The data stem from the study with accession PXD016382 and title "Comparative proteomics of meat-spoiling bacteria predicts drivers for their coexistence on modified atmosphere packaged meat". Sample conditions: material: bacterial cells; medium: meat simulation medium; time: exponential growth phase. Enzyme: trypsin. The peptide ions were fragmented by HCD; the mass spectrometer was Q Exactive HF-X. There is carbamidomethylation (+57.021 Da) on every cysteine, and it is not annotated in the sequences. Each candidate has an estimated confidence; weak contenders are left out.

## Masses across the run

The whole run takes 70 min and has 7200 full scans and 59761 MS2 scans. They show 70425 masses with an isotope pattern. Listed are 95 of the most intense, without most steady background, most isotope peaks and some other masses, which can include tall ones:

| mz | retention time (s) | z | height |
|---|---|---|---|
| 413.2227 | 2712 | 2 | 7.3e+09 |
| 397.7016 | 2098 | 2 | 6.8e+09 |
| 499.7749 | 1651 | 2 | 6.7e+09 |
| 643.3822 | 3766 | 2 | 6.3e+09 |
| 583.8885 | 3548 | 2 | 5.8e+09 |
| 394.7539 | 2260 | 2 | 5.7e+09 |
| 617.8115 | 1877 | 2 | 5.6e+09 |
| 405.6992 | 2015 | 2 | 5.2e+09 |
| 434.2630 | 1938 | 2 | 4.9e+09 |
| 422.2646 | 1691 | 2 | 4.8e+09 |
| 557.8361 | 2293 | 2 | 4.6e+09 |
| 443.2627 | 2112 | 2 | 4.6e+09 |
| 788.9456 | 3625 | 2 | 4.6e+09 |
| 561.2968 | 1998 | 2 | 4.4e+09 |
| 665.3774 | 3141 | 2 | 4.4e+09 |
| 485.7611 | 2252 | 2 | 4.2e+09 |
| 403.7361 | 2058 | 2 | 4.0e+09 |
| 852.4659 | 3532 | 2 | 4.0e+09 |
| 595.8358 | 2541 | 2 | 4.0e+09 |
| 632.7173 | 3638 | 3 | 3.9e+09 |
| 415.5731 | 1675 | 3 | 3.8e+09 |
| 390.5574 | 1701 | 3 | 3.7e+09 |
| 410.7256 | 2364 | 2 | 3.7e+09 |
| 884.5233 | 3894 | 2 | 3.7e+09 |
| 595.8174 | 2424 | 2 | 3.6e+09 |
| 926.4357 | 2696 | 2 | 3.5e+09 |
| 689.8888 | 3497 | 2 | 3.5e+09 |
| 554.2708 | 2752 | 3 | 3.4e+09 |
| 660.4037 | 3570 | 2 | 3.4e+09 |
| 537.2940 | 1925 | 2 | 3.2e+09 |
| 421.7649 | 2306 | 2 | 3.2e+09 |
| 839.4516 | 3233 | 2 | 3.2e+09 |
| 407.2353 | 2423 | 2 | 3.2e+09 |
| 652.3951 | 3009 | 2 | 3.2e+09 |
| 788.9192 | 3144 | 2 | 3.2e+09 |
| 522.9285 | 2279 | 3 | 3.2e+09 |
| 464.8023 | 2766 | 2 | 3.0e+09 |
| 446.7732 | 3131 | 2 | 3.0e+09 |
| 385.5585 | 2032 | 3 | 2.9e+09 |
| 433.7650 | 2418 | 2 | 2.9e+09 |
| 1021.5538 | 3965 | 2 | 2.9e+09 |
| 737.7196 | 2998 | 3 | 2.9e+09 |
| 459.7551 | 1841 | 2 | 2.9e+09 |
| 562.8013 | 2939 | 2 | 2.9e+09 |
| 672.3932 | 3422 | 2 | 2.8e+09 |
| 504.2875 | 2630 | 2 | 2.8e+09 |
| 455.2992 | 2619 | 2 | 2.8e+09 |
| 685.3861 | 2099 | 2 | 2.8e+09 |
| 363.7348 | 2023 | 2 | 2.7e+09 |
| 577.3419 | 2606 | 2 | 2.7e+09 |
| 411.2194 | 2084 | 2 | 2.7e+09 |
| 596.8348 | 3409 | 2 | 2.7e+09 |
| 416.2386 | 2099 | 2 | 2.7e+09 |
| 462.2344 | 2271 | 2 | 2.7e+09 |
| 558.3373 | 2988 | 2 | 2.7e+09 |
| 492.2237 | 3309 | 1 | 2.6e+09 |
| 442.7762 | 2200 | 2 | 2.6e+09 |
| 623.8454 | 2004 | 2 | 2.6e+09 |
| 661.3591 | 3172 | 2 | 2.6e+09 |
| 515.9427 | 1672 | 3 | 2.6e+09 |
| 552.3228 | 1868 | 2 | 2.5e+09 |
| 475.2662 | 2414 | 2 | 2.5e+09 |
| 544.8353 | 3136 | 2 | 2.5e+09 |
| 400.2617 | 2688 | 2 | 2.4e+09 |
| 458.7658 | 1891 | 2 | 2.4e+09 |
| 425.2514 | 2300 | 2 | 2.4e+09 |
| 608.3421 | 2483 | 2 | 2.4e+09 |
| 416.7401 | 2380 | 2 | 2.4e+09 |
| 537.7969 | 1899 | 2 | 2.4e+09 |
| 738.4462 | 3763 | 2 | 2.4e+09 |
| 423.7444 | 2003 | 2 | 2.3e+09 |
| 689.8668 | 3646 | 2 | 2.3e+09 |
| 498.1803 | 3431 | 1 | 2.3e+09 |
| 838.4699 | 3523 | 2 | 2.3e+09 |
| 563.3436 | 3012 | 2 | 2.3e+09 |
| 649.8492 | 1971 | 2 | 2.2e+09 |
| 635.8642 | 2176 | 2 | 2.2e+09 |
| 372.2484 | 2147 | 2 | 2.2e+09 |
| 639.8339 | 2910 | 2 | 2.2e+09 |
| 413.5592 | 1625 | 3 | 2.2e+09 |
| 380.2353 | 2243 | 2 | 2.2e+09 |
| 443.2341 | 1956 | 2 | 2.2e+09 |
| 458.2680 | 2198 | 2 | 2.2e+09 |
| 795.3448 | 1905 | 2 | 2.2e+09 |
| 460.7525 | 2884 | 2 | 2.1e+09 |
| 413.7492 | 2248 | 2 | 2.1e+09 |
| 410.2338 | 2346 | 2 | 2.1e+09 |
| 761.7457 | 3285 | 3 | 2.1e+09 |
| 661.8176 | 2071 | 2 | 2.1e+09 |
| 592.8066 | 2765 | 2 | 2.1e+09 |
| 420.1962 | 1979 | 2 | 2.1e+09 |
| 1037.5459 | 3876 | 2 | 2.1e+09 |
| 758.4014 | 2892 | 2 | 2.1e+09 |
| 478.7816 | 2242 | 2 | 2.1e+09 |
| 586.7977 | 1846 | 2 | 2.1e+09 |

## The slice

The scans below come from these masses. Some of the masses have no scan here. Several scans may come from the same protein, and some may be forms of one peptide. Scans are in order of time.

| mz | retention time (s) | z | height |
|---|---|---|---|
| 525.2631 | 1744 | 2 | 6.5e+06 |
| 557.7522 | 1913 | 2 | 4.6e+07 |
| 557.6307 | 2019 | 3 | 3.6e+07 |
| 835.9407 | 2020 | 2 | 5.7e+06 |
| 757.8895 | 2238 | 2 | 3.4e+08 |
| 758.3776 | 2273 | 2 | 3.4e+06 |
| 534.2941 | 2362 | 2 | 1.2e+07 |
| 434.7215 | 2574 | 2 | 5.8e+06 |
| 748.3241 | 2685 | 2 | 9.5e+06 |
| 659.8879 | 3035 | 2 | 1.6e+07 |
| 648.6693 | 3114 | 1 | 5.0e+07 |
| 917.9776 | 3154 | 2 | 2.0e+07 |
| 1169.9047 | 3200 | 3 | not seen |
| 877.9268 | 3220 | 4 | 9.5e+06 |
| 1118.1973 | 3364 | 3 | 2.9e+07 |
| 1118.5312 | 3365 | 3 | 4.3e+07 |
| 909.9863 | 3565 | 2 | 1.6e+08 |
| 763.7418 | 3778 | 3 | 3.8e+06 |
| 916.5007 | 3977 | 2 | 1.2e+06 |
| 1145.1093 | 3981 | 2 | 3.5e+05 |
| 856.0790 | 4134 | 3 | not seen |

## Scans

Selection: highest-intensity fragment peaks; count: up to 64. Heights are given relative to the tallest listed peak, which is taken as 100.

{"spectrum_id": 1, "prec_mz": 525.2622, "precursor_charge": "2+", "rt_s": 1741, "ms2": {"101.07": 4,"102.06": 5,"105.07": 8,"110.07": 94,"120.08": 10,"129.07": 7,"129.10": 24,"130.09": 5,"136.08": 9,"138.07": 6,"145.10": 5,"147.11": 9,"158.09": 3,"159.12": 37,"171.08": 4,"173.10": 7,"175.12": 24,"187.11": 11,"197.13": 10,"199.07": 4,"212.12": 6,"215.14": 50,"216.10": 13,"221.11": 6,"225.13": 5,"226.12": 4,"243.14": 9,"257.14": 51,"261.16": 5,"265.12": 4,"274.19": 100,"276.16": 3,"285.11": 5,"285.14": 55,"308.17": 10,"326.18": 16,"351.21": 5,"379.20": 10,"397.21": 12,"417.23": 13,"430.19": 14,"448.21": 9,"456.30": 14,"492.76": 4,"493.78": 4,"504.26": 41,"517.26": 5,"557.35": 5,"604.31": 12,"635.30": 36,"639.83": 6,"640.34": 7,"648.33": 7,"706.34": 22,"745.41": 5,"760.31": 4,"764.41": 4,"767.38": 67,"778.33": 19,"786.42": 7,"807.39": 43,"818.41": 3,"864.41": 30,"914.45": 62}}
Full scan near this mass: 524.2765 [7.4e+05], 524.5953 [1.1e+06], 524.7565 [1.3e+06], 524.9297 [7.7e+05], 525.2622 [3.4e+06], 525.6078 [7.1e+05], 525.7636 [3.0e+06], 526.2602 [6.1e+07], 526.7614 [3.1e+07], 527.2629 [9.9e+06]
Ranked matches:
1. EITAMSGGQR, probability 0.99
From: ABC transporter ATP-binding protein (potA, A0A1D2K0H1)
Marked peaks: 215.14 = a2 | 807.39 = y8 | 504.26 = y5 | 635.30 = y6 | 175.12 = y1 | 706.34 = y7 | 326.18 = b3-H2O | 417.23 = y4 | 397.21 = b4-H2O | 243.14 = b2 | 102.06 = a1 | 225.13 = b2-H2O | 101.07 = imm. Q | 158.09 = y1-NH3
Likely co-fragmented peptide: HFYTNDVR/2 at m/z 526.26, with 274.19 = y2 | 285.14 = b2 | 448.21 = b3 | 604.31 = y5 | 767.38 = y6 | 778.33 = b6 | 914.45 = y7

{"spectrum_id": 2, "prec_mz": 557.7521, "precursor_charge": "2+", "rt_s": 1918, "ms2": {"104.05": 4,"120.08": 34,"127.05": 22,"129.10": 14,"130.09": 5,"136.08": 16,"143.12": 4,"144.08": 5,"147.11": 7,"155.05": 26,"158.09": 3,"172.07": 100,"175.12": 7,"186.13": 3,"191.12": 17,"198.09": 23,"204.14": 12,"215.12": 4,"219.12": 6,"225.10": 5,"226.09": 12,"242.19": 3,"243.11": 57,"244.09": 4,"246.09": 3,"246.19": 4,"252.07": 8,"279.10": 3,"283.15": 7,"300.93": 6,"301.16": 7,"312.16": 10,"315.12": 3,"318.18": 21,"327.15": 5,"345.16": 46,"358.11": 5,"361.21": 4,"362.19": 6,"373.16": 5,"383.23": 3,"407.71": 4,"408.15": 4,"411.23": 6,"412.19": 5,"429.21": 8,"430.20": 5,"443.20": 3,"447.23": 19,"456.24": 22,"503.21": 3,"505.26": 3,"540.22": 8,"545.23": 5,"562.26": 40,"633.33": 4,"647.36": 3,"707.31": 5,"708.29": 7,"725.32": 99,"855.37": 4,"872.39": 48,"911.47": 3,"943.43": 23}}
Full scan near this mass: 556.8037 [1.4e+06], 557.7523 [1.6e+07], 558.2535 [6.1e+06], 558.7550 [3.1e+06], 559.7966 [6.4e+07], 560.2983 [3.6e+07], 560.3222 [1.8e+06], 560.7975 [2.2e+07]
Ranked matches:
1. GNAFYDENGK, probability 0.99
From: Glutamine synthetase (glnA, A0A1D2LWE1)
Marked peaks: 172.07 = b2 | 725.32 = y6 | 243.11 = b3 | 872.39 = y7 | 562.26 = y5 | 120.08 = imm. F | 155.05 = b2-NH3 | 943.43 = y8 | 318.18 = y3 | 447.23 = y4 | 191.12 = internal AF-CO | 136.08 = imm. Y | 129.10 = y1-H2O | 226.09 = b3-NH3 | 204.14 = y2 | 429.21 = y4-H2O | 708.29 = y6-NH3 | 301.16 = y3-NH3 | 147.11 = y1 | 219.12 = internal AF | 144.08 = a2 | 373.16 = b4-NH3 | 430.20 = y4-NH3 | 225.10 = b3-H2O | 707.31 = y6-H2O | 130.09 = y1-NH3 | 545.23 = y5-NH3 | 215.12 = a3 | 855.37 = y7-NH3 | 408.15 = internal YDE | 279.10 = internal YD | 186.13 = y2-H2O

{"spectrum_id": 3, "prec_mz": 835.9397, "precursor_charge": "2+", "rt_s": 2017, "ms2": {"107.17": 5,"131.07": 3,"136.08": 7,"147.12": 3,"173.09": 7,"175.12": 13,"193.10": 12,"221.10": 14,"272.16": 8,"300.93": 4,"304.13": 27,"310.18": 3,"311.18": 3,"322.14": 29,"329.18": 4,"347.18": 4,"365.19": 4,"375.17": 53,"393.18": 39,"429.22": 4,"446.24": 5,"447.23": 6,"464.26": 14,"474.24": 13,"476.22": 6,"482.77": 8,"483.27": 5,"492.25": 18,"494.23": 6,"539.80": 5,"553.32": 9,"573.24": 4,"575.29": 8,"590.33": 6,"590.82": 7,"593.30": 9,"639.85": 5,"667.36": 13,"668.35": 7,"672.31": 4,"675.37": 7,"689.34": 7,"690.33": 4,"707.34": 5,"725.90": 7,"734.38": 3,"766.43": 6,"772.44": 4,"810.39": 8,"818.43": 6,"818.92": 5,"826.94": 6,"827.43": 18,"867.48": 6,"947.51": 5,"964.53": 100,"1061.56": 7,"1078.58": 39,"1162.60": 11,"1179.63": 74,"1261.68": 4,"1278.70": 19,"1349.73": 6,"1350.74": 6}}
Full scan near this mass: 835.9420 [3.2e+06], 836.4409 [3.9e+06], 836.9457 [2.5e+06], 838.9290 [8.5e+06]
Ranked matches:
1. GYTAVTNPTVNSYKR, probability 0.99
From: Glutamine synthetase (glnA, A0A1D2LWE1)
Marked peaks: 964.53 = y8 | 1179.63 = y10 | 375.17 = b4-H2O | 1078.58 = y9 | 393.18 = b4 | 322.14 = b3 | 304.13 = b3-H2O | 1278.70 = y11 | 827.43 = prec-NH3++ | 492.25 = b5 | 221.10 = b2 | 464.26 = a5 | 474.24 = b5-H2O | 667.36 = y5 | 175.12 = y1 | 193.10 = a2 | 1162.60 = y10-NH3 | 593.30 = b6 | 553.32 = y4 | 482.77 = y8++ | 575.29 = b6-H2O | 272.16 = internal TAV | 136.08 = imm. Y | 689.34 = b7-H2O | 725.90 = y13++ | 173.09 = internal TA | 1061.56 = y9-NH3 | 675.37 = y12++ | 1350.74 = y12 13C | 826.94 = prec-H2O++ | 867.48 = y7 | 1349.73 = y12 | 766.43 = y6 | 539.80 = y9++ | 639.85 = y11++ | 947.51 = y8-NH3 | 707.34 = b7 | 1261.68 = y11-NH3 | 365.19 = a4

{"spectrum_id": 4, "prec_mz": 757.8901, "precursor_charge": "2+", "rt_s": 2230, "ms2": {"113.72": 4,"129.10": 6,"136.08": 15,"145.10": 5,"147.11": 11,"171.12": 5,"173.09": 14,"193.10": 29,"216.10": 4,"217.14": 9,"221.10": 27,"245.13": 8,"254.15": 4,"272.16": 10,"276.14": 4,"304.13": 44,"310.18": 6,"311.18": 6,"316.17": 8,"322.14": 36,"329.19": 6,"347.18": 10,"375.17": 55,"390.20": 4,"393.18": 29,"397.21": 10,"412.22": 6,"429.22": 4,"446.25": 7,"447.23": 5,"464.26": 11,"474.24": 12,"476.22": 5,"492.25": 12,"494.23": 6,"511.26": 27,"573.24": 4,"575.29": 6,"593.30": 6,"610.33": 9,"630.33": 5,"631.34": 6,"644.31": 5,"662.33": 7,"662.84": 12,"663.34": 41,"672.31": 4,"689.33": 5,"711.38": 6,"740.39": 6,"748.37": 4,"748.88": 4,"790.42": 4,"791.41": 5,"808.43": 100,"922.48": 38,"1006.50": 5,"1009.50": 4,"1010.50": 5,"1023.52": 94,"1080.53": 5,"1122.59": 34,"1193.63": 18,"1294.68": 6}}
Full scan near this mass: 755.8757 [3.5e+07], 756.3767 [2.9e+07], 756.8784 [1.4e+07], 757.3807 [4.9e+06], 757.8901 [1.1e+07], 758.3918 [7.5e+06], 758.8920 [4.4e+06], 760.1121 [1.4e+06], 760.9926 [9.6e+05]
Relative to scan 3, the neutral mass is about 156.10 Da lighter. Recurring here: scan 3's b2, b3, b4, b5 and b6. Moved by the same mass: scan 3's y4 to 397.21 (y3 here), y5 to 511.26 (y4 here), y6 to 610.33 (y5 here), y7 to 711.38 (y6 here), y8 to 808.43 (y7 here).
Ranked matches:
1. GYTAVTNPTVNSYK, probability 0.99
From: Glutamine synthetase (glnA, A0A1D2LWE1)
Marked peaks: 808.43 = y7 | 1023.52 = y9 | 375.17 = b4-H2O | 304.13 = b3-H2O | 922.48 = y8 | 322.14 = b3 | 1122.59 = y10 | 393.18 = b4 | 193.10 = a2 | 221.10 = b2 | 511.26 = y4 | 1193.63 = y11 | 136.08 = imm. Y | 173.09 = internal TA | 492.25 = b5 | 474.24 = b5-H2O | 464.26 = a5 | 147.11 = y1 | 272.16 = internal TAV | 397.21 = y3 | 610.33 = y5 | 412.22 = internal VTNP | 1294.68 = y12 | 494.23 = y4-NH3 | 310.18 = y2 | 575.29 = b6-H2O | 129.10 = y1-H2O | 711.38 = y6 | 593.30 = b6 | 171.12 = internal AV | 689.33 = b7-H2O | 791.41 = y7-NH3 | 1006.50 = y9-NH3 | 145.10 = internal TA-CO | 790.42 = y7-H2O | 216.10 = internal TN | 748.88 = prec-H2O++ | 254.15 = internal TAV-H2O

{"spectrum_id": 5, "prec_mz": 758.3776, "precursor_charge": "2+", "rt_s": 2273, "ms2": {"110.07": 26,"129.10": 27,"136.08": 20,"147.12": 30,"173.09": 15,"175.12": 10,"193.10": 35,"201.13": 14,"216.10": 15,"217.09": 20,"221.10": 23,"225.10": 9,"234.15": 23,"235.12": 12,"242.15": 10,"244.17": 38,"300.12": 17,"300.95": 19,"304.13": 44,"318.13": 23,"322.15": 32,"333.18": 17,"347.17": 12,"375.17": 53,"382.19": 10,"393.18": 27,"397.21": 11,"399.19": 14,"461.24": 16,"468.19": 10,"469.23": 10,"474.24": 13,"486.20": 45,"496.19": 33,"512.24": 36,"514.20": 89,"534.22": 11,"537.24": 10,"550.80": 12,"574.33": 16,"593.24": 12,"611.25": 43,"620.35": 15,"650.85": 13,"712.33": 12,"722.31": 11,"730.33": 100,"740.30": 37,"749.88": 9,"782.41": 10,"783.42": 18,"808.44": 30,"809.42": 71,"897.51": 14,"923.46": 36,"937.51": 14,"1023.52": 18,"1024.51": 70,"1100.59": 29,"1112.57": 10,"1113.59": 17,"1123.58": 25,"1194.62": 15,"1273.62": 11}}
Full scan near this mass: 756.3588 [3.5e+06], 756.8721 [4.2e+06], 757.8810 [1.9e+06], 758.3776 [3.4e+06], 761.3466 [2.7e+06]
Relative to scan 4, the neutral mass is about 0.98 Da heavier. The peaks in common include that scan's b2, b3, b4, y1 and y3. Moved by the same mass: that scan's y4 to 512.24, y7 to 809.42, y8 to 923.46, y9 to 1024.51, y10 to 1123.58.
Ranked matches:
1. GYTAVTNPTVN[Deamidated]SYK, probability 0.98
From: Glutamine synthetase (glnA, A0A1D2LWE1)
Marked peaks: 809.42 = y7 | 1024.51 = y9 | 375.17 = b4-H2O | 304.13 = b3-H2O | 923.46 = y8 | 512.24 = y4 | 193.10 = a2 | 322.15 = b3 | 147.12 = y1 | 129.10 = y1-H2O | 393.18 = b4 | 1123.58 = y10 | 221.10 = b2 | 136.08 = imm. Y | 1194.62 = y11 | 474.24 = b5-H2O | 397.21 = y3

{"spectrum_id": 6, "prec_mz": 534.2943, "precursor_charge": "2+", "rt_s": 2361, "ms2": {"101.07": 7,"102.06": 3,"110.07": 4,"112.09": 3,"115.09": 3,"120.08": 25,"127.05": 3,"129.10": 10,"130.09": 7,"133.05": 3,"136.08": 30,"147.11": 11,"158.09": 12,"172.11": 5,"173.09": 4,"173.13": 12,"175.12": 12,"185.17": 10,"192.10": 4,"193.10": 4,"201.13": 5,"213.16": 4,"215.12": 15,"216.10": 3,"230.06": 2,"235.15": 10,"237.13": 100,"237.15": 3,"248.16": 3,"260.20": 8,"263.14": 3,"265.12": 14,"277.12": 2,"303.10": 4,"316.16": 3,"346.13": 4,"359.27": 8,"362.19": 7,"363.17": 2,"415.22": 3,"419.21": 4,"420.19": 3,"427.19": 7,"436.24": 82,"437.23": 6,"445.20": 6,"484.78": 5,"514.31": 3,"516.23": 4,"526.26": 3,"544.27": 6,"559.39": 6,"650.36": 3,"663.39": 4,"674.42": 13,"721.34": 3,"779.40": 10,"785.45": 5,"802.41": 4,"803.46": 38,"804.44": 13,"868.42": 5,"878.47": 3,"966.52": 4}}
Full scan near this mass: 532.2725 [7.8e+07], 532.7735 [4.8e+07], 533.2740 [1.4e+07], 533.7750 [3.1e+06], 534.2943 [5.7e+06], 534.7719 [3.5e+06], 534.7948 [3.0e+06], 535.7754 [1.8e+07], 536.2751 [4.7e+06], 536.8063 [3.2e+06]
Ranked matches:
1. TYEDTVVLK, probability 0.99
From: ABC transporter ATP-binding protein (potA, A0A1D2K0H1)
Marked peaks: 237.13 = a2 | 803.46 = y7 | 136.08 = imm. Y | 265.12 = b2 | 674.42 = y6 | 147.11 = y1 | 129.10 = y1-H2O | 359.27 = y3 | 260.20 = y2 | 130.09 = y1-NH3 | 445.20 = internal EDTV | 559.39 = y5 | 785.45 = y7-H2O | 966.52 = y8 | 346.13 = internal EDT | 415.22 = internal DTVV | 316.16 = internal DTV | 102.06 = imm. E

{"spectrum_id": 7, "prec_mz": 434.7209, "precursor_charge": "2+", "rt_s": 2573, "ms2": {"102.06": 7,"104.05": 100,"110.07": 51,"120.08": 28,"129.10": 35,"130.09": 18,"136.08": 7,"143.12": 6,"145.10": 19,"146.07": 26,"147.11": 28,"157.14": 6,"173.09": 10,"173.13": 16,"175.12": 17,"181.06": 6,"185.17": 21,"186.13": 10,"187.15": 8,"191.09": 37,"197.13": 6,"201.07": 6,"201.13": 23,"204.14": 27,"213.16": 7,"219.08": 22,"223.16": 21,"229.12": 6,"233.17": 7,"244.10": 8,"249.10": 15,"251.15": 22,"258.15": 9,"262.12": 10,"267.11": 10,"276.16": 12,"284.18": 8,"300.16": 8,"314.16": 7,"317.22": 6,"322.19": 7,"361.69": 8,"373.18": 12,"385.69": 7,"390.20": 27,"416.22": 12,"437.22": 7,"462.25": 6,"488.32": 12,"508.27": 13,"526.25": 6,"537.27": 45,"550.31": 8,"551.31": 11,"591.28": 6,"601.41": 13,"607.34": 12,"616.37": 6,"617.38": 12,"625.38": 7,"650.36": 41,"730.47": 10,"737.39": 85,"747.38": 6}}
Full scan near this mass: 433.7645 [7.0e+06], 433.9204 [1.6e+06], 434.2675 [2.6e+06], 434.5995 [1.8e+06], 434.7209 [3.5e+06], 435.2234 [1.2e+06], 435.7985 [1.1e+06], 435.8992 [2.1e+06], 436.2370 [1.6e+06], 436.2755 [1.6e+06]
Ranked matches:
1. MSLFNEK, probability 0.99
From: Glutamine synthetase (glnA, A0A1D2LWE1)
Marked peaks: 104.05 = imm. M | 737.39 = y6 | 537.27 = y4 | 650.36 = y5 | 191.09 = a2 | 129.10 = y1-H2O | 120.08 = imm. F | 147.11 = y1 | 390.20 = y3 | 201.13 = internal SL | 219.08 = b2 | 130.09 = y1-NH3 | 173.13 = internal SL-CO | 276.16 = y2 | 373.18 = y3-NH3 | 262.12 = internal FN | 258.15 = y2-H2O | 244.10 = internal NE | 102.06 = imm. E | 314.16 = b3-H2O | 201.07 = b2-H2O

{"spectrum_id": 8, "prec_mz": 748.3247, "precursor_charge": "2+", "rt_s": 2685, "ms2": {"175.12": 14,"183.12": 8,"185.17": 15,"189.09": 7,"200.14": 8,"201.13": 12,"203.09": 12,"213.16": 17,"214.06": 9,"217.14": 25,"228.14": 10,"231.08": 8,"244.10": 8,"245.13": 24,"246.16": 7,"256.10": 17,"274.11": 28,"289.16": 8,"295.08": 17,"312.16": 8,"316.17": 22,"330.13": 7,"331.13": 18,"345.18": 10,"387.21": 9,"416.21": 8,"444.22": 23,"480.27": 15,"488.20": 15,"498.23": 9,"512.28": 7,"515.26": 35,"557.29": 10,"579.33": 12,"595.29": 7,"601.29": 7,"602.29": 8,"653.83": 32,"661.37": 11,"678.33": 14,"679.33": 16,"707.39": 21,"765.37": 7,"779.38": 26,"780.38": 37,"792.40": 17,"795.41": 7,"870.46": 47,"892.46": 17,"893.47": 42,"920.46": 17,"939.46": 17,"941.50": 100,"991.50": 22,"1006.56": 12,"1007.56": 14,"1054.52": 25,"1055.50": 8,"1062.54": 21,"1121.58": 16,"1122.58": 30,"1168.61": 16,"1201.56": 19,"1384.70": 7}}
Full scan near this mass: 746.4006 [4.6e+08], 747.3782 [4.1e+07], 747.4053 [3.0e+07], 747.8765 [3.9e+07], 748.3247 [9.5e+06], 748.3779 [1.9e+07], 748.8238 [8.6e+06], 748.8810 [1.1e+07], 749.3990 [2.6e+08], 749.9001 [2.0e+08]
Ranked matches:
1. M[Oxidation]M[Oxidation]FDGSSIDGFTR, probability 0.90
From: Glutamine synthetase (glnA, A0A1D2LWE1)
Marked peaks: 1201.56 = y11 | 939.46 = y9 | 295.08 = b2 | 480.27 = y4 | 175.12 = y1 | 231.08 = b2-CH4SO | 595.29 = y5 | 601.29 = y11++ | 795.41 = y7
Likely co-fragmented peptide: ASDVDIITYPENR/2 at m/z 746.88, with 274.11 = b3 | 488.20 = b5 | 515.26 = y4 | 678.33 = y5 | 779.38 = y6 | 892.46 = y7

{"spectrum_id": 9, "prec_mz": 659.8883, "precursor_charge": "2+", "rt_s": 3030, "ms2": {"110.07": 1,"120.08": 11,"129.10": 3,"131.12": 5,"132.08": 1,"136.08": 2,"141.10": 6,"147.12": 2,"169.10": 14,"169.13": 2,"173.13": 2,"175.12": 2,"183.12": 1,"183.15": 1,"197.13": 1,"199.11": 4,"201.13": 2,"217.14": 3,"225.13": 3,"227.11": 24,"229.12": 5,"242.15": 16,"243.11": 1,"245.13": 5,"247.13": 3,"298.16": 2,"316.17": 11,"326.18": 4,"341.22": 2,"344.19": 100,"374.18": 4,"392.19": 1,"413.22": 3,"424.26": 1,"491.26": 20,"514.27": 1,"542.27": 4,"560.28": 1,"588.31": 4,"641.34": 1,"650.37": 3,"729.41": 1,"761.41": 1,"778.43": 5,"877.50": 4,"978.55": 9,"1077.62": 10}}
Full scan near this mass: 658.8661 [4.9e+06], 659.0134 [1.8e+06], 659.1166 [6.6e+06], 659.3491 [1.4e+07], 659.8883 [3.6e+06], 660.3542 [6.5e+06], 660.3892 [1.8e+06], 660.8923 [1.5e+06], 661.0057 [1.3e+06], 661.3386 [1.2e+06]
Ranked matches:
1. LQVTVQSQLFR, probability 0.99
From: ABC transporter ATP-binding protein (potA, A0A1D2K0H1)
Marked peaks: 242.15 = b2 | 120.08 = imm. F | 1077.62 = y9 | 978.55 = y8 | 778.43 = y6 | 877.50 = y7 | 225.13 = b2-NH3 | 650.37 = y5 | 341.22 = b3 | 175.12 = y1 | 424.26 = b4-H2O

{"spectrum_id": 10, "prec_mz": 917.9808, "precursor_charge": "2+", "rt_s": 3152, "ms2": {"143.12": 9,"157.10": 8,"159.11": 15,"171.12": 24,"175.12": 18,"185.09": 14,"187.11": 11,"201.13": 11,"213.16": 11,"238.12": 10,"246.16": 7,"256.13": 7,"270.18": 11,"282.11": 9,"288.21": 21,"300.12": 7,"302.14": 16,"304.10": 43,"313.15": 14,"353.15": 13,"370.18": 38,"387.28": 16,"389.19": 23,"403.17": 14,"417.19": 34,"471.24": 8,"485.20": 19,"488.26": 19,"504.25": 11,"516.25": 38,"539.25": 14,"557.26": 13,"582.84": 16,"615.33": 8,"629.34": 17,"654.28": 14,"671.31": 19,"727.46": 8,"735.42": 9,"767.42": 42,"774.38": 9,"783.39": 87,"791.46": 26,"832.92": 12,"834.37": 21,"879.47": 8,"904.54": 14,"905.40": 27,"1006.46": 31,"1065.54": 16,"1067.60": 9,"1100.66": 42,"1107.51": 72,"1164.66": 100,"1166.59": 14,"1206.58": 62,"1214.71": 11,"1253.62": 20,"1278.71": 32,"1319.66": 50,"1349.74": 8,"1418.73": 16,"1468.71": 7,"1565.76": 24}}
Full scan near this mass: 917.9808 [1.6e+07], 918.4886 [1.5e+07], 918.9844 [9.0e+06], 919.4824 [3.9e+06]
Ranked matches:
1. SVDPSANPYLSM[Oxidation]AVVLR, probability 0.90
From: Glutamine synthetase (glnA, A0A1D2LWE1)
Marked peaks: 1164.66 = y10 | 767.42 = y14++ | 1100.66 = y10-CH4SO | 370.18 = internal PSAN | 1278.71 = y11 | 791.46 = y7 | 288.21 = y2 | 671.31 = b7 | 175.12 = y1 | 582.84 = y10++ | 387.28 = y3 | 302.14 = b3 | 159.11 = a2 | 654.28 = b7-NH3 | 904.54 = y8 | 539.25 = b6-H2O | 557.26 = b6 | 1214.71 = y11-CH4SO | 187.11 = b2 | 270.18 = internal AVV | 238.12 = internal PSA-H2O | 735.42 = y14-CH4SO++ | 282.11 = internal DPS-H2O | 1349.74 = y12 | 727.46 = y7-CH4SO | 300.12 = internal DPS | 256.13 = internal PSA
Likely co-fragmented peptide: GMDIVIVTTANTDEEAR/2 at m/z 917.96, with 246.16 = y2 | 304.10 = b3 | 417.19 = b4 | 504.25 = y4 | 516.25 = b5 | 629.34 = b6 | 834.37 = y7 | 1006.46 = y9 | 1107.51 = y10 | 1206.58 = y11 | 1319.66 = y12 | 1418.73 = y13

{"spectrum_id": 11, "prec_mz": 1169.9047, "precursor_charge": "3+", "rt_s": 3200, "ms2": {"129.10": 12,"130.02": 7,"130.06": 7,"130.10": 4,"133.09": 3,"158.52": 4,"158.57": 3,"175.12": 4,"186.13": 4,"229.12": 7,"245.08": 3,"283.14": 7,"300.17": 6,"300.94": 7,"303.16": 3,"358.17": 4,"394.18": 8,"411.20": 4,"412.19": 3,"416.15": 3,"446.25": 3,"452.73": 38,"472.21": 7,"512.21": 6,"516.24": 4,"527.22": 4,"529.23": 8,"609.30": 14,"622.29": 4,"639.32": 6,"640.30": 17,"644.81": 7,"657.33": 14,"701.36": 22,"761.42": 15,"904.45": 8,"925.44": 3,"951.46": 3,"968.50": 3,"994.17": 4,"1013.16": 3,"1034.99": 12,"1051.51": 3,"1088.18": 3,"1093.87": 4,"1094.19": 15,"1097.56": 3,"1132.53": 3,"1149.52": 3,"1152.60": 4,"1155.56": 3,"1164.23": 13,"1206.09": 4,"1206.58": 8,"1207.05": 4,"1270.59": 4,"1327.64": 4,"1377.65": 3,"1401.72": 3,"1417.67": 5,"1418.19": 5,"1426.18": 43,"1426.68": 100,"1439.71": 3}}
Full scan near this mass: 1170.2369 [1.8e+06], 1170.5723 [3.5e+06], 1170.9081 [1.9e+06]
Ranked matches:
1. LDENGKPTLELNDNAGYFDLAPTDLGENCRR, probability 0.99
From: Glutamine synthetase (glnA, A0A1D2LWE1)
Marked peaks: 1426.68 = y25++ 13C | 1426.18 = y25++ | 452.73 = y7++ | 701.36 = y12++ | 640.30 = b6-NH3 | 1094.19 = y29+++ 13C | 657.33 = b6 | 609.30 = y10++ | 1164.23 = prec-NH3+++ | 1034.99 = y18++ | 529.23 = b5 | 904.45 = y7 | 229.12 = b2 | 644.81 = y11++ | 472.21 = b4 | 300.17 = internal NGK | 639.32 = b6-H2O | 512.21 = b5-NH3 | 1417.67 = y25-NH3++ | 1093.87 = y29+++ | 358.17 = b3 | 186.13 = internal GK | 1270.59 = y22++ | 1206.09 = y21++ | 175.12 = y1 | 303.16 = y4++ | 1401.72 = y12 | 416.15 = internal DENG | 1439.71 = b13 | 1097.56 = b10 | 1149.52 = y20++ | 1377.65 = y24++ | 245.08 = internal DE

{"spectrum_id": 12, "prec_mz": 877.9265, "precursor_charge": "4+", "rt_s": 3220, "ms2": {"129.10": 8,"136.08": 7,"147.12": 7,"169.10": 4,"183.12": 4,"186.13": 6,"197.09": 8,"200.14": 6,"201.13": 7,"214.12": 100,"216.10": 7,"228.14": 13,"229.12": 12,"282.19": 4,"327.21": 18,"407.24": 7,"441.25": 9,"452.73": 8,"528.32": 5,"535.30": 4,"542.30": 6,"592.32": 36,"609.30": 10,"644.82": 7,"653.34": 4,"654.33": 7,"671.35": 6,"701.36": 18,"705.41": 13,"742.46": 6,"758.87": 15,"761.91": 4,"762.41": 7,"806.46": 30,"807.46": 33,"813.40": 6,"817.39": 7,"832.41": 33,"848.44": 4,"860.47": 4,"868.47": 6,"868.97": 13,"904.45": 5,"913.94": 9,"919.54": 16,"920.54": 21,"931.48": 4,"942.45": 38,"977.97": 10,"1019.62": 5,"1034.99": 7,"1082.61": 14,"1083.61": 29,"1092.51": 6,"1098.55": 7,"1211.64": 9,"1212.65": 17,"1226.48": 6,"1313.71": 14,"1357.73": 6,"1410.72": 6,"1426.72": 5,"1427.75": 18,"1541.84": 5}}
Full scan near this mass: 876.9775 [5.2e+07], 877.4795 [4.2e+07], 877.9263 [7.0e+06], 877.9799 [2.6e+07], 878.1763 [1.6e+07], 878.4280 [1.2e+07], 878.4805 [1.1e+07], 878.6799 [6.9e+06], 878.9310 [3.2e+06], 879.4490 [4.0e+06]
Against scan 11, the neutral mass is about 0.98 Da heavier. Recurring here: that scan's b2, y7, y7++, y10++, y11++, y12++ and y18++. Moved by the same mass: scan 11's b10 to 1098.55.
Ranked matches:
1. LDEN[Deamidated]GKPTLELNDNAGYFDLAPTDLGENCRR, probability 0.80
2. something unlisted, probability 0.20
From: Glutamine synthetase (glnA, A0A1D2LWE1), if the peptide is right
Marked peaks: 942.45 = y16++ | 832.41 = y14++ | 701.36 = y12++ | 327.21 = internal KPT | 758.87 = y13++ | 229.12 = b2 | 609.30 = y10++ | 977.97 = y17++ | 913.94 = y15++ | 1211.64 = b11 | 452.73 = y7++ | 136.08 = imm. Y | 1098.55 = b10 | 1034.99 = y18++ | 644.82 = y11++ | 201.13 = a2 | 1092.51 = y19++ | 813.40 = b15++ | 904.45 = y7 | 282.19 = internal LAP

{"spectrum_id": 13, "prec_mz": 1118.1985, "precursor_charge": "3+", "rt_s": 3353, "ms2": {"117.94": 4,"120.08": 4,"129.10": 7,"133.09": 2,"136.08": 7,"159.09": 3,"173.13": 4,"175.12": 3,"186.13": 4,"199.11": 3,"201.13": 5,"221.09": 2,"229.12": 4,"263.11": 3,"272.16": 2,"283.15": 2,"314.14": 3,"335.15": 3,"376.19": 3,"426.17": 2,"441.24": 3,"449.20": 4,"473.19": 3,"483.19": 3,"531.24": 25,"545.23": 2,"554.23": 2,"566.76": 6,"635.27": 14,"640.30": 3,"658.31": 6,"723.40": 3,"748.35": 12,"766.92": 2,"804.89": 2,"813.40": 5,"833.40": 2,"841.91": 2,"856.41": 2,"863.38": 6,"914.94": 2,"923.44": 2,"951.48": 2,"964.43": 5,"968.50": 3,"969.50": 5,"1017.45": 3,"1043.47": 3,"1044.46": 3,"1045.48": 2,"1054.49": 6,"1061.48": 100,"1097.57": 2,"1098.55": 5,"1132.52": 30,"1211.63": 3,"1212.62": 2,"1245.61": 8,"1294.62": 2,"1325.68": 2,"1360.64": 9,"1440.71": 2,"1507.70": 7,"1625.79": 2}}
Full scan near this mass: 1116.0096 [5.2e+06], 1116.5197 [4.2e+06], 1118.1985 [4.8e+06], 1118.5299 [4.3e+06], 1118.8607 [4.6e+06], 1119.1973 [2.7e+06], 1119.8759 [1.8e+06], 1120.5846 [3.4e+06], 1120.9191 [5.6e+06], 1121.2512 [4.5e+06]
Ranked matches:
1. LDEN[Deamidated]GKPTLELNDNAGYFDLAPTDLGENCR, probability 0.95
From: Glutamine synthetase (glnA, A0A1D2LWE1)
Marked peaks: 1061.48 = y9 | 1132.52 = y10 | 531.24 = y9++ | 635.27 = y5 | 748.35 = y6 | 1360.64 = y12 | 1245.61 = y11 | 136.08 = imm. Y | 1507.70 = y13 | 863.38 = y7 | 566.76 = y10++ | 658.31 = b6 | 1054.49 = b19++ | 969.50 = b9 | 964.43 = y8 | 201.13 = a2 | 1098.55 = b10 | 813.40 = b15++ | 449.20 = y3 | 186.13 = internal GK | 229.12 = b2 | 120.08 = imm. F | 335.15 = y2 | 1211.63 = b11 | 376.19 = internal FDL | 473.19 = b4 | 175.12 = y1 | 314.14 = internal PTD | 441.24 = internal PTLE | 483.19 = internal GYFD | 640.30 = b6-H2O | 199.11 = internal PT | 1043.47 = y9-H2O | 263.11 = internal FD | 1044.46 = y9-NH3 | 1045.48 = b19-H2O++ | 841.91 = b16++ | 426.17 = internal YFD | 1625.79 = b15 | 1294.62 = b24-NH3++ | 856.41 = b8 | 1325.68 = b12 | 923.44 = b17++ | 804.89 = b15-NH3++ | 1440.71 = b13 | 221.09 = internal GY

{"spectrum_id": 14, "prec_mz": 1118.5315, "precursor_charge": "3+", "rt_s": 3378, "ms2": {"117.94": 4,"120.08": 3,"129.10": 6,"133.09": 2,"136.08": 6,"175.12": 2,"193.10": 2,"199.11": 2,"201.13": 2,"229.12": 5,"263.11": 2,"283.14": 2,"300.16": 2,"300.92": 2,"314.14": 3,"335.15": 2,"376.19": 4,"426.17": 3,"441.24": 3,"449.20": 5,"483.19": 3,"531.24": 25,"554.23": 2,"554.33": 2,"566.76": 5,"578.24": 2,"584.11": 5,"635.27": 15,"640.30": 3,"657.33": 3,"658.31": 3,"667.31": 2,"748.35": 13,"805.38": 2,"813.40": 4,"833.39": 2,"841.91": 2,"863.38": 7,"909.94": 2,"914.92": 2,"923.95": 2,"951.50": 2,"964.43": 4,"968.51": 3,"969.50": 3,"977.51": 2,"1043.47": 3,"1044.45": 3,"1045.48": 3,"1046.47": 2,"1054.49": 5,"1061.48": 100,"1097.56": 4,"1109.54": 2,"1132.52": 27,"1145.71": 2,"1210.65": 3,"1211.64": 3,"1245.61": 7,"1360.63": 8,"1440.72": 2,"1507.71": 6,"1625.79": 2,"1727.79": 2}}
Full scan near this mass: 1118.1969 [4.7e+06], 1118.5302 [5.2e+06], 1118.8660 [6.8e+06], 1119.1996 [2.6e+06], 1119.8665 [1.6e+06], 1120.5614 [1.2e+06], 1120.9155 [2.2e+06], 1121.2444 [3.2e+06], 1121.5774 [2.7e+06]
Ranked matches:
1. LDEN[Deamidated]GKPTLELNDNAGYFDLAPTDLGENCR via the M+1 peak, probability 0.50
2. LDENGKPTLELN[Deamidated]DNAGYFDLAPTDLGENCR via the M+1 peak, probability 0.35
3. something unlisted, probability 0.15
From: Glutamine synthetase (glnA, A0A1D2LWE1)
Marked peaks, taking the likeliest candidate: 1061.48 = y9 | 1132.52 = y10 | 531.24 = y9++ | 635.27 = y5 | 748.35 = y6 | 1360.63 = y12 | 1245.61 = y11 | 863.38 = y7 | 136.08 = imm. Y | 1507.71 = y13 | 566.76 = y10++ | 1054.49 = b19++ | 229.12 = b2 | 449.20 = y3 | 964.43 = y8 | 376.19 = internal FDL | 813.40 = b15++ | 314.14 = internal PTD | 969.50 = b9 | 441.24 = internal PTLE | 1211.64 = b11 | 120.08 = imm. F | 640.30 = b6-H2O | 1044.45 = y9-NH3 | 658.31 = b6 | 426.17 = internal YFD | 483.19 = internal GYFD | 1043.47 = y9-H2O | 1045.48 = b19-H2O++ | 578.24 = y4 | 175.12 = y1 | 300.16 = internal DLA | 199.11 = internal PT | 554.33 = internal PTLEL | 263.11 = internal FD | 201.13 = a2 | 1440.72 = b13 | 335.15 = y2 | 1625.79 = b15 | 1727.79 = y15 | 951.50 = b9-H2O | 833.39 = b16-NH3++ | 841.91 = b16++ | 914.92 = b17-NH3++

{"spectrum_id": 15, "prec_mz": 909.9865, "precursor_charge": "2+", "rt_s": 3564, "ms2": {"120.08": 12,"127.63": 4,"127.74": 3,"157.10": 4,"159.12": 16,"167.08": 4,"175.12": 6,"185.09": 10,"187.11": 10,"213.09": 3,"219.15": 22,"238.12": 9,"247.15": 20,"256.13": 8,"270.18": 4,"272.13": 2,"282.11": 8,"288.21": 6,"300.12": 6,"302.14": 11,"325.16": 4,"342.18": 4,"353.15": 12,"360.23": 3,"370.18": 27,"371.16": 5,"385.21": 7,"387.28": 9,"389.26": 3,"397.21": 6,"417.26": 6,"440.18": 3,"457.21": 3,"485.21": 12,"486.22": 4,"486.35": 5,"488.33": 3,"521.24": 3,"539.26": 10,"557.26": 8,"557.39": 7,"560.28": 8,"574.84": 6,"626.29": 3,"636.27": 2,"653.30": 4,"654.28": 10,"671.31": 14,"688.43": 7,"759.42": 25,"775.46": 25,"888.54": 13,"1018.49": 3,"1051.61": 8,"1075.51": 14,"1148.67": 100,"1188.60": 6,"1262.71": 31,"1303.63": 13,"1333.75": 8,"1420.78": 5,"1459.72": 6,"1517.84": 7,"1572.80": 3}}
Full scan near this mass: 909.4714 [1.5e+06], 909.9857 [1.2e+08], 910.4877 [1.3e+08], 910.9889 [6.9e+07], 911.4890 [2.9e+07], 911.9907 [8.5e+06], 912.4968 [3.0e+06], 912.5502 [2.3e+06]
Relative to scan 10, the neutral mass is about 15.99 Da lighter. Recurring here: that scan's b2, b3, b6, b7, y1, y2 and y3. Moved by the same mass, divided by the ion's charge: scan 10's y7 to 775.46, y8 to 888.54, y10 to 1148.67, y10++ to 574.84, y11 to 1262.71.
Ranked matches:
1. SVDPSANPYLSMAVVLR, probability 0.99
From: Glutamine synthetase (glnA, A0A1D2LWE1)
Marked peaks: 1148.67 = y10 | 1262.71 = y11 | 370.18 = internal PSAN | 775.46 = y7 | 759.42 = y14++ | 159.12 = a2 | 671.31 = b7 | 888.54 = y8 | 302.14 = b3 | 654.28 = b7-NH3 | 187.11 = b2 | 185.09 = internal PS | 539.26 = b6-H2O | 238.12 = internal PSA-H2O | 387.28 = y3 | 1051.61 = y9 | 1333.75 = y12 | 557.26 = b6 | 282.11 = internal DPS-H2O | 256.13 = internal PSA | 1517.84 = y14 | 557.39 = y5 | 688.43 = y6 | 288.21 = y2 | 574.84 = y10++ | 175.12 = y1 | 300.12 = internal DPS | 486.35 = y4 | 1420.78 = y13 | 371.16 = internal DPSA | 167.08 = internal PS-H2O | 653.30 = b7-H2O | 157.10 = internal PS-CO | 270.18 = internal AVV | 213.09 = internal DP
Likely co-fragmented peptide: FVLGVDLGTDEIYSYK/2 at m/z 909.98, with 247.15 = b2 | 360.23 = b3 | 397.21 = y3 | 417.26 = b4 | 560.28 = y4 | 1018.49 = y8 | 1075.51 = y9 | 1188.60 = y10 | 1303.63 = y11 | 1459.72 = y13 | 1572.80 = y14

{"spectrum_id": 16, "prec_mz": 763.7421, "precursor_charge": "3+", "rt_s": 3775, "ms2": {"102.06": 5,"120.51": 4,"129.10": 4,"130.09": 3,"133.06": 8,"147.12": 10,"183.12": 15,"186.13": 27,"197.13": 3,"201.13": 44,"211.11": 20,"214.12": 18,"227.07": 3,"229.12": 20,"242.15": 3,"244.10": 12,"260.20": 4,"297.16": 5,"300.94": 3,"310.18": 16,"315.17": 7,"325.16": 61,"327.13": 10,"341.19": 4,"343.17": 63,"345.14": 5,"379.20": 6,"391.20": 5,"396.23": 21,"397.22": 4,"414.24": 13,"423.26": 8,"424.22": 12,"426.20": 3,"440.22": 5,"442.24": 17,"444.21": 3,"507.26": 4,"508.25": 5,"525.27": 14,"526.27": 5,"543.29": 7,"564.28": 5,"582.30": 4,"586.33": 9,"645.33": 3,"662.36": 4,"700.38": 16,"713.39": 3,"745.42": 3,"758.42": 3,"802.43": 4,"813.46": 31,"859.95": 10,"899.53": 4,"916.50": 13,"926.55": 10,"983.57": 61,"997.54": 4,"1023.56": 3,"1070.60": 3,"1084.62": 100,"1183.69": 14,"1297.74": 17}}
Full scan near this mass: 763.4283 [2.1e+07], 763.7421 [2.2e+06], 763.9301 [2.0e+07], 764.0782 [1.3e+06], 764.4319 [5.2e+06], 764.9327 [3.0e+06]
Ranked matches:
1. DQTIIDGLGEHIYANFLELK, probability 0.90
From: Glutamine synthetase (glnA, A0A1D2LWE1)
Marked peaks: 916.50 = y16++ | 244.10 = b2 | 327.13 = b3-H2O | 859.95 = y15++ | 147.12 = y1 | 345.14 = b3 | 440.22 = b4-H2O | 102.06 = imm. E | 129.10 = y1-H2O | 802.43 = y14++ | 260.20 = y2 | 997.54 = y8 | 130.09 = y1-NH3 | 1023.56 = y18++ | 227.07 = b2-NH3
Likely co-fragmented peptide: EVNVTGILNYLYK/2 at m/z 763.43, with 229.12 = b2 | 310.18 = y2 | 343.17 = b3 | 423.26 = y3 | 442.24 = b4 | 543.29 = b5 | 586.33 = y4 | 700.38 = y5 | 713.39 = b7 | 813.46 = y6 | 926.55 = y7 | 983.57 = y8 | 1084.62 = y9 | 1183.69 = y10 | 1297.74 = y11

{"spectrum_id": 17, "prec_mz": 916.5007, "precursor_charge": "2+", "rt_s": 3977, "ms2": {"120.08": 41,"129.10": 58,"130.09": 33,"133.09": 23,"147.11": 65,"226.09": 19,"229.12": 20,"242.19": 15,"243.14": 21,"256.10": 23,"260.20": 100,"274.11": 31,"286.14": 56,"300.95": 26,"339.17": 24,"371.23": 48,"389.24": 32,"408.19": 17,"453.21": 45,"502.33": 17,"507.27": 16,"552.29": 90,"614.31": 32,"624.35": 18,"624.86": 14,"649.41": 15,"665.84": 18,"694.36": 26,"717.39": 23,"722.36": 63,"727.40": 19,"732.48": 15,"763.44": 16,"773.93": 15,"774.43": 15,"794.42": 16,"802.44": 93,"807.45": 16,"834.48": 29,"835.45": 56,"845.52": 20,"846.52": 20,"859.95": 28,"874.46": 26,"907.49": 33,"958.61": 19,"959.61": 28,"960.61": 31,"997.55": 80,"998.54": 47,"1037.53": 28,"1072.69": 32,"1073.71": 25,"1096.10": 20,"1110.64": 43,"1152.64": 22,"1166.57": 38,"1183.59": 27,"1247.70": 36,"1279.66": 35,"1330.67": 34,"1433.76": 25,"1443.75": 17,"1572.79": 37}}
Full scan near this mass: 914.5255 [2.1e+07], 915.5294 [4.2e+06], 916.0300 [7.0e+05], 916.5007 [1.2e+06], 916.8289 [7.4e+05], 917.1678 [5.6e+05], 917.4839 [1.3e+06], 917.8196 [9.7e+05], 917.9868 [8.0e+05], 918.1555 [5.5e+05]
Compared with scan 16, the neutral mass is about 457.22 Da lighter. Recurring here: that scan's y1, y2, y8, y14++ and y15++.
Ranked matches:
1. IDGLGEHIYANFLELK, probability 0.99
From: Glutamine synthetase (glnA, A0A1D2LWE1)
Marked peaks: 260.20 = y2 | 802.44 = y14++ | 997.55 = y8 | 147.11 = y1 | 722.36 = b7 | 129.10 = y1-H2O | 286.14 = b3 | 835.45 = b8 | 371.23 = y3-H2O | 1110.64 = y9 | 120.08 = imm. F | 1166.57 = b11-NH3 | 1572.79 = b14 | 1247.70 = y10 | 1330.67 = b12 | 130.09 = y1-NH3 | 907.49 = prec-H2O++ | 389.24 = y3 | 834.48 = y7 | 859.95 = y15++ | 1183.59 = b11 | 694.36 = a7 | 1433.76 = y12 | 717.39 = y12++ | 243.14 = internal LE | 229.12 = b2 | 624.35 = y10++ | 665.84 = b12++ | 1443.75 = b13 | 502.33 = y4 | 763.44 = y6 | 807.45 = a8 | 774.43 = y13++ 13C | 242.19 = y2-H2O | 773.93 = y13++ | 649.41 = y5

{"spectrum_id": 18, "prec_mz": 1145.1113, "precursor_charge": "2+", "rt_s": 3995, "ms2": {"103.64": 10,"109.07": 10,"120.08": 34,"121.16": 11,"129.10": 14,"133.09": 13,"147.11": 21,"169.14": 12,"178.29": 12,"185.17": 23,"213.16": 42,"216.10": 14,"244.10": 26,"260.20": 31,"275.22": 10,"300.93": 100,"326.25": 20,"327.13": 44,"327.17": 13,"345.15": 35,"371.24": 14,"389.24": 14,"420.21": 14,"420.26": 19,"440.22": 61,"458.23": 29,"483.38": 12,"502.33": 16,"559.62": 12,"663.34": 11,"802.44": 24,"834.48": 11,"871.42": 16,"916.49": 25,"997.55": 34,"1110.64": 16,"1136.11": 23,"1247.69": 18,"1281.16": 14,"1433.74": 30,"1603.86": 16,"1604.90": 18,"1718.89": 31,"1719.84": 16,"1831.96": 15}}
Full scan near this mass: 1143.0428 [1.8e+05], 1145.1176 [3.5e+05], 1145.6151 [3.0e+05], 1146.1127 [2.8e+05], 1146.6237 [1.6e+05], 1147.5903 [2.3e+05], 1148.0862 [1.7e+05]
The same neutral mass as scan 16, at another charge, but 4 min later. Recurring here: scan 16's b2, b3, y1, y2, y8, y14++ and y16++.
Ranked matches:
1. DQTIIDGLGEHIYANFLELK, probability 0.99
From: Glutamine synthetase (glnA, A0A1D2LWE1)
Marked peaks: 440.22 = b4-H2O | 327.13 = b3-H2O | 345.15 = b3 | 120.08 = imm. F | 997.55 = y8 | 1718.89 = y15 | 260.20 = y2 | 1433.74 = y12 | 458.23 = b4 | 244.10 = b2 | 916.49 = y16++ | 802.44 = y14++ | 1136.11 = prec-H2O++ | 147.11 = y1 | 1247.69 = y10 | 1603.86 = y14 | 1110.64 = y9 | 502.33 = y4 | 1831.96 = y16 | 129.10 = y1-H2O | 371.24 = y3-H2O | 216.10 = a2 | 389.24 = y3 | 834.48 = y7

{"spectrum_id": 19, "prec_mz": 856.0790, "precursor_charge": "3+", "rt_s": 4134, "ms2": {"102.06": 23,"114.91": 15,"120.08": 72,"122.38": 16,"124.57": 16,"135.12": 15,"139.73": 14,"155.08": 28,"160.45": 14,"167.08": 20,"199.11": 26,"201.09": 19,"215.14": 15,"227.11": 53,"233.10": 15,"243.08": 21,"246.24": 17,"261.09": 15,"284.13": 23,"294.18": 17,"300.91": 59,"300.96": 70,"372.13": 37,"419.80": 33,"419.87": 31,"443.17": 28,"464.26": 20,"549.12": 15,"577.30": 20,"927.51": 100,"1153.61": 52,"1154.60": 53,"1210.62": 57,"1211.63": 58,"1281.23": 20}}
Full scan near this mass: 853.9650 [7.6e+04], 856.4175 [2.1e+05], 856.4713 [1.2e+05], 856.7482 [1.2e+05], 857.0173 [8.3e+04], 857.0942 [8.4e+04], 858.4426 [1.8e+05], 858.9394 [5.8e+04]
Ranked matches:
1. EMEAEGFTSFNLGPEPEFFLFK, probability 0.60
2. something unlisted, probability 0.40
From: Glutamine synthetase (glnA, A0A1D2LWE1), if the peptide is right
Marked peaks: 927.51 = y7 | 120.08 = imm. F | 1211.63 = y10 13C | 1210.62 = y10 | 227.11 = internal PE | 1154.60 = y9 13C | 1153.61 = y9 | 372.13 = b3-H2O | 155.08 = internal GP | 443.17 = b4-H2O | 199.11 = internal PE-CO | 284.13 = internal GPE | 102.06 = a1 | 243.08 = b2-H2O | 464.26 = y7++ | 577.30 = y9++ | 201.09 = internal EA | 294.18 = y2 | 233.10 = a2 | 261.09 = b2

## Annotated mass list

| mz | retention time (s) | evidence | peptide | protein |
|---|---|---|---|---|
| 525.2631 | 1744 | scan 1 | EITAMSGGQR | potA |
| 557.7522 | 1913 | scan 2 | GNAFYDENGK | glnA |
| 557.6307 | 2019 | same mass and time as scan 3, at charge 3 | GYTAVTNPTVNSYKR | glnA |
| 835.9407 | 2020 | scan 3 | GYTAVTNPTVNSYKR | glnA |
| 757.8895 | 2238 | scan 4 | GYTAVTNPTVNSYK | glnA |
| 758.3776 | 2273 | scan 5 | GYTAVTNPTVN[Deamidated]SYK | glnA |
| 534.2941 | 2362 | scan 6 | TYEDTVVLK | potA |
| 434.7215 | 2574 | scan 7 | MSLFNEK | glnA |
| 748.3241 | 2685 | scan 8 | M[Oxidation]M[Oxidation]FDGSSIDGFTR | glnA |
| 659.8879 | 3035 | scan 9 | LQVTVQSQLFR | potA |
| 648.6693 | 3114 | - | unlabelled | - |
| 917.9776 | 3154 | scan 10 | SVDPSANPYLSM[Oxidation]AVVLR | glnA |
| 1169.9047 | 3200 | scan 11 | LDENGKPTLELNDNAGYFDLAPTDLGENCRR | glnA |
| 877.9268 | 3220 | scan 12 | LDEN[Deamidated]GKPTLELNDNAGYFDLAPTDLGENCRR (uncertain) | glnA, if the peptide is right |
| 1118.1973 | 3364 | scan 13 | LDEN[Deamidated]GKPTLELNDNAGYFDLAPTDLGENCR | glnA |
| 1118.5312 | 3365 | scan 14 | LDEN[Deamidated]GKPTLELNDNAGYFDLAPTDLGENCR via the M+1 peak (uncertain) | glnA |
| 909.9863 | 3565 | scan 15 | SVDPSANPYLSMAVVLR | glnA |
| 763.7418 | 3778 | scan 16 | DQTIIDGLGEHIYANFLELK | glnA |
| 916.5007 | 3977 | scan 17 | IDGLGEHIYANFLELK | glnA |
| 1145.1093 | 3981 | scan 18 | DQTIIDGLGEHIYANFLELK | glnA |
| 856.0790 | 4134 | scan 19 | EMEAEGFTSFNLGPEPEFFLFK (uncertain) | glnA, if the peptide is right |

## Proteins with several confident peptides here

- Scans 1, 6 and 9: 3 peptides of ABC transporter ATP-binding protein (potA, A0A1D2K0H1). These scans cover residues 14-22, 132-141 and 291-301 of its 362 residues.
- Scans 2, 3, 4, 5, 7, 8, 10, 11, 13, 14, 15, 16, 17 and 18: 10 peptides of Glutamine synthetase (glnA, A0A1D2LWE1). These scans cover residues 49-61, 139-169, 247-263, 283-297, 335-351 and 401-420 of its 443 residues. Scans 12 and 19 may belong here too.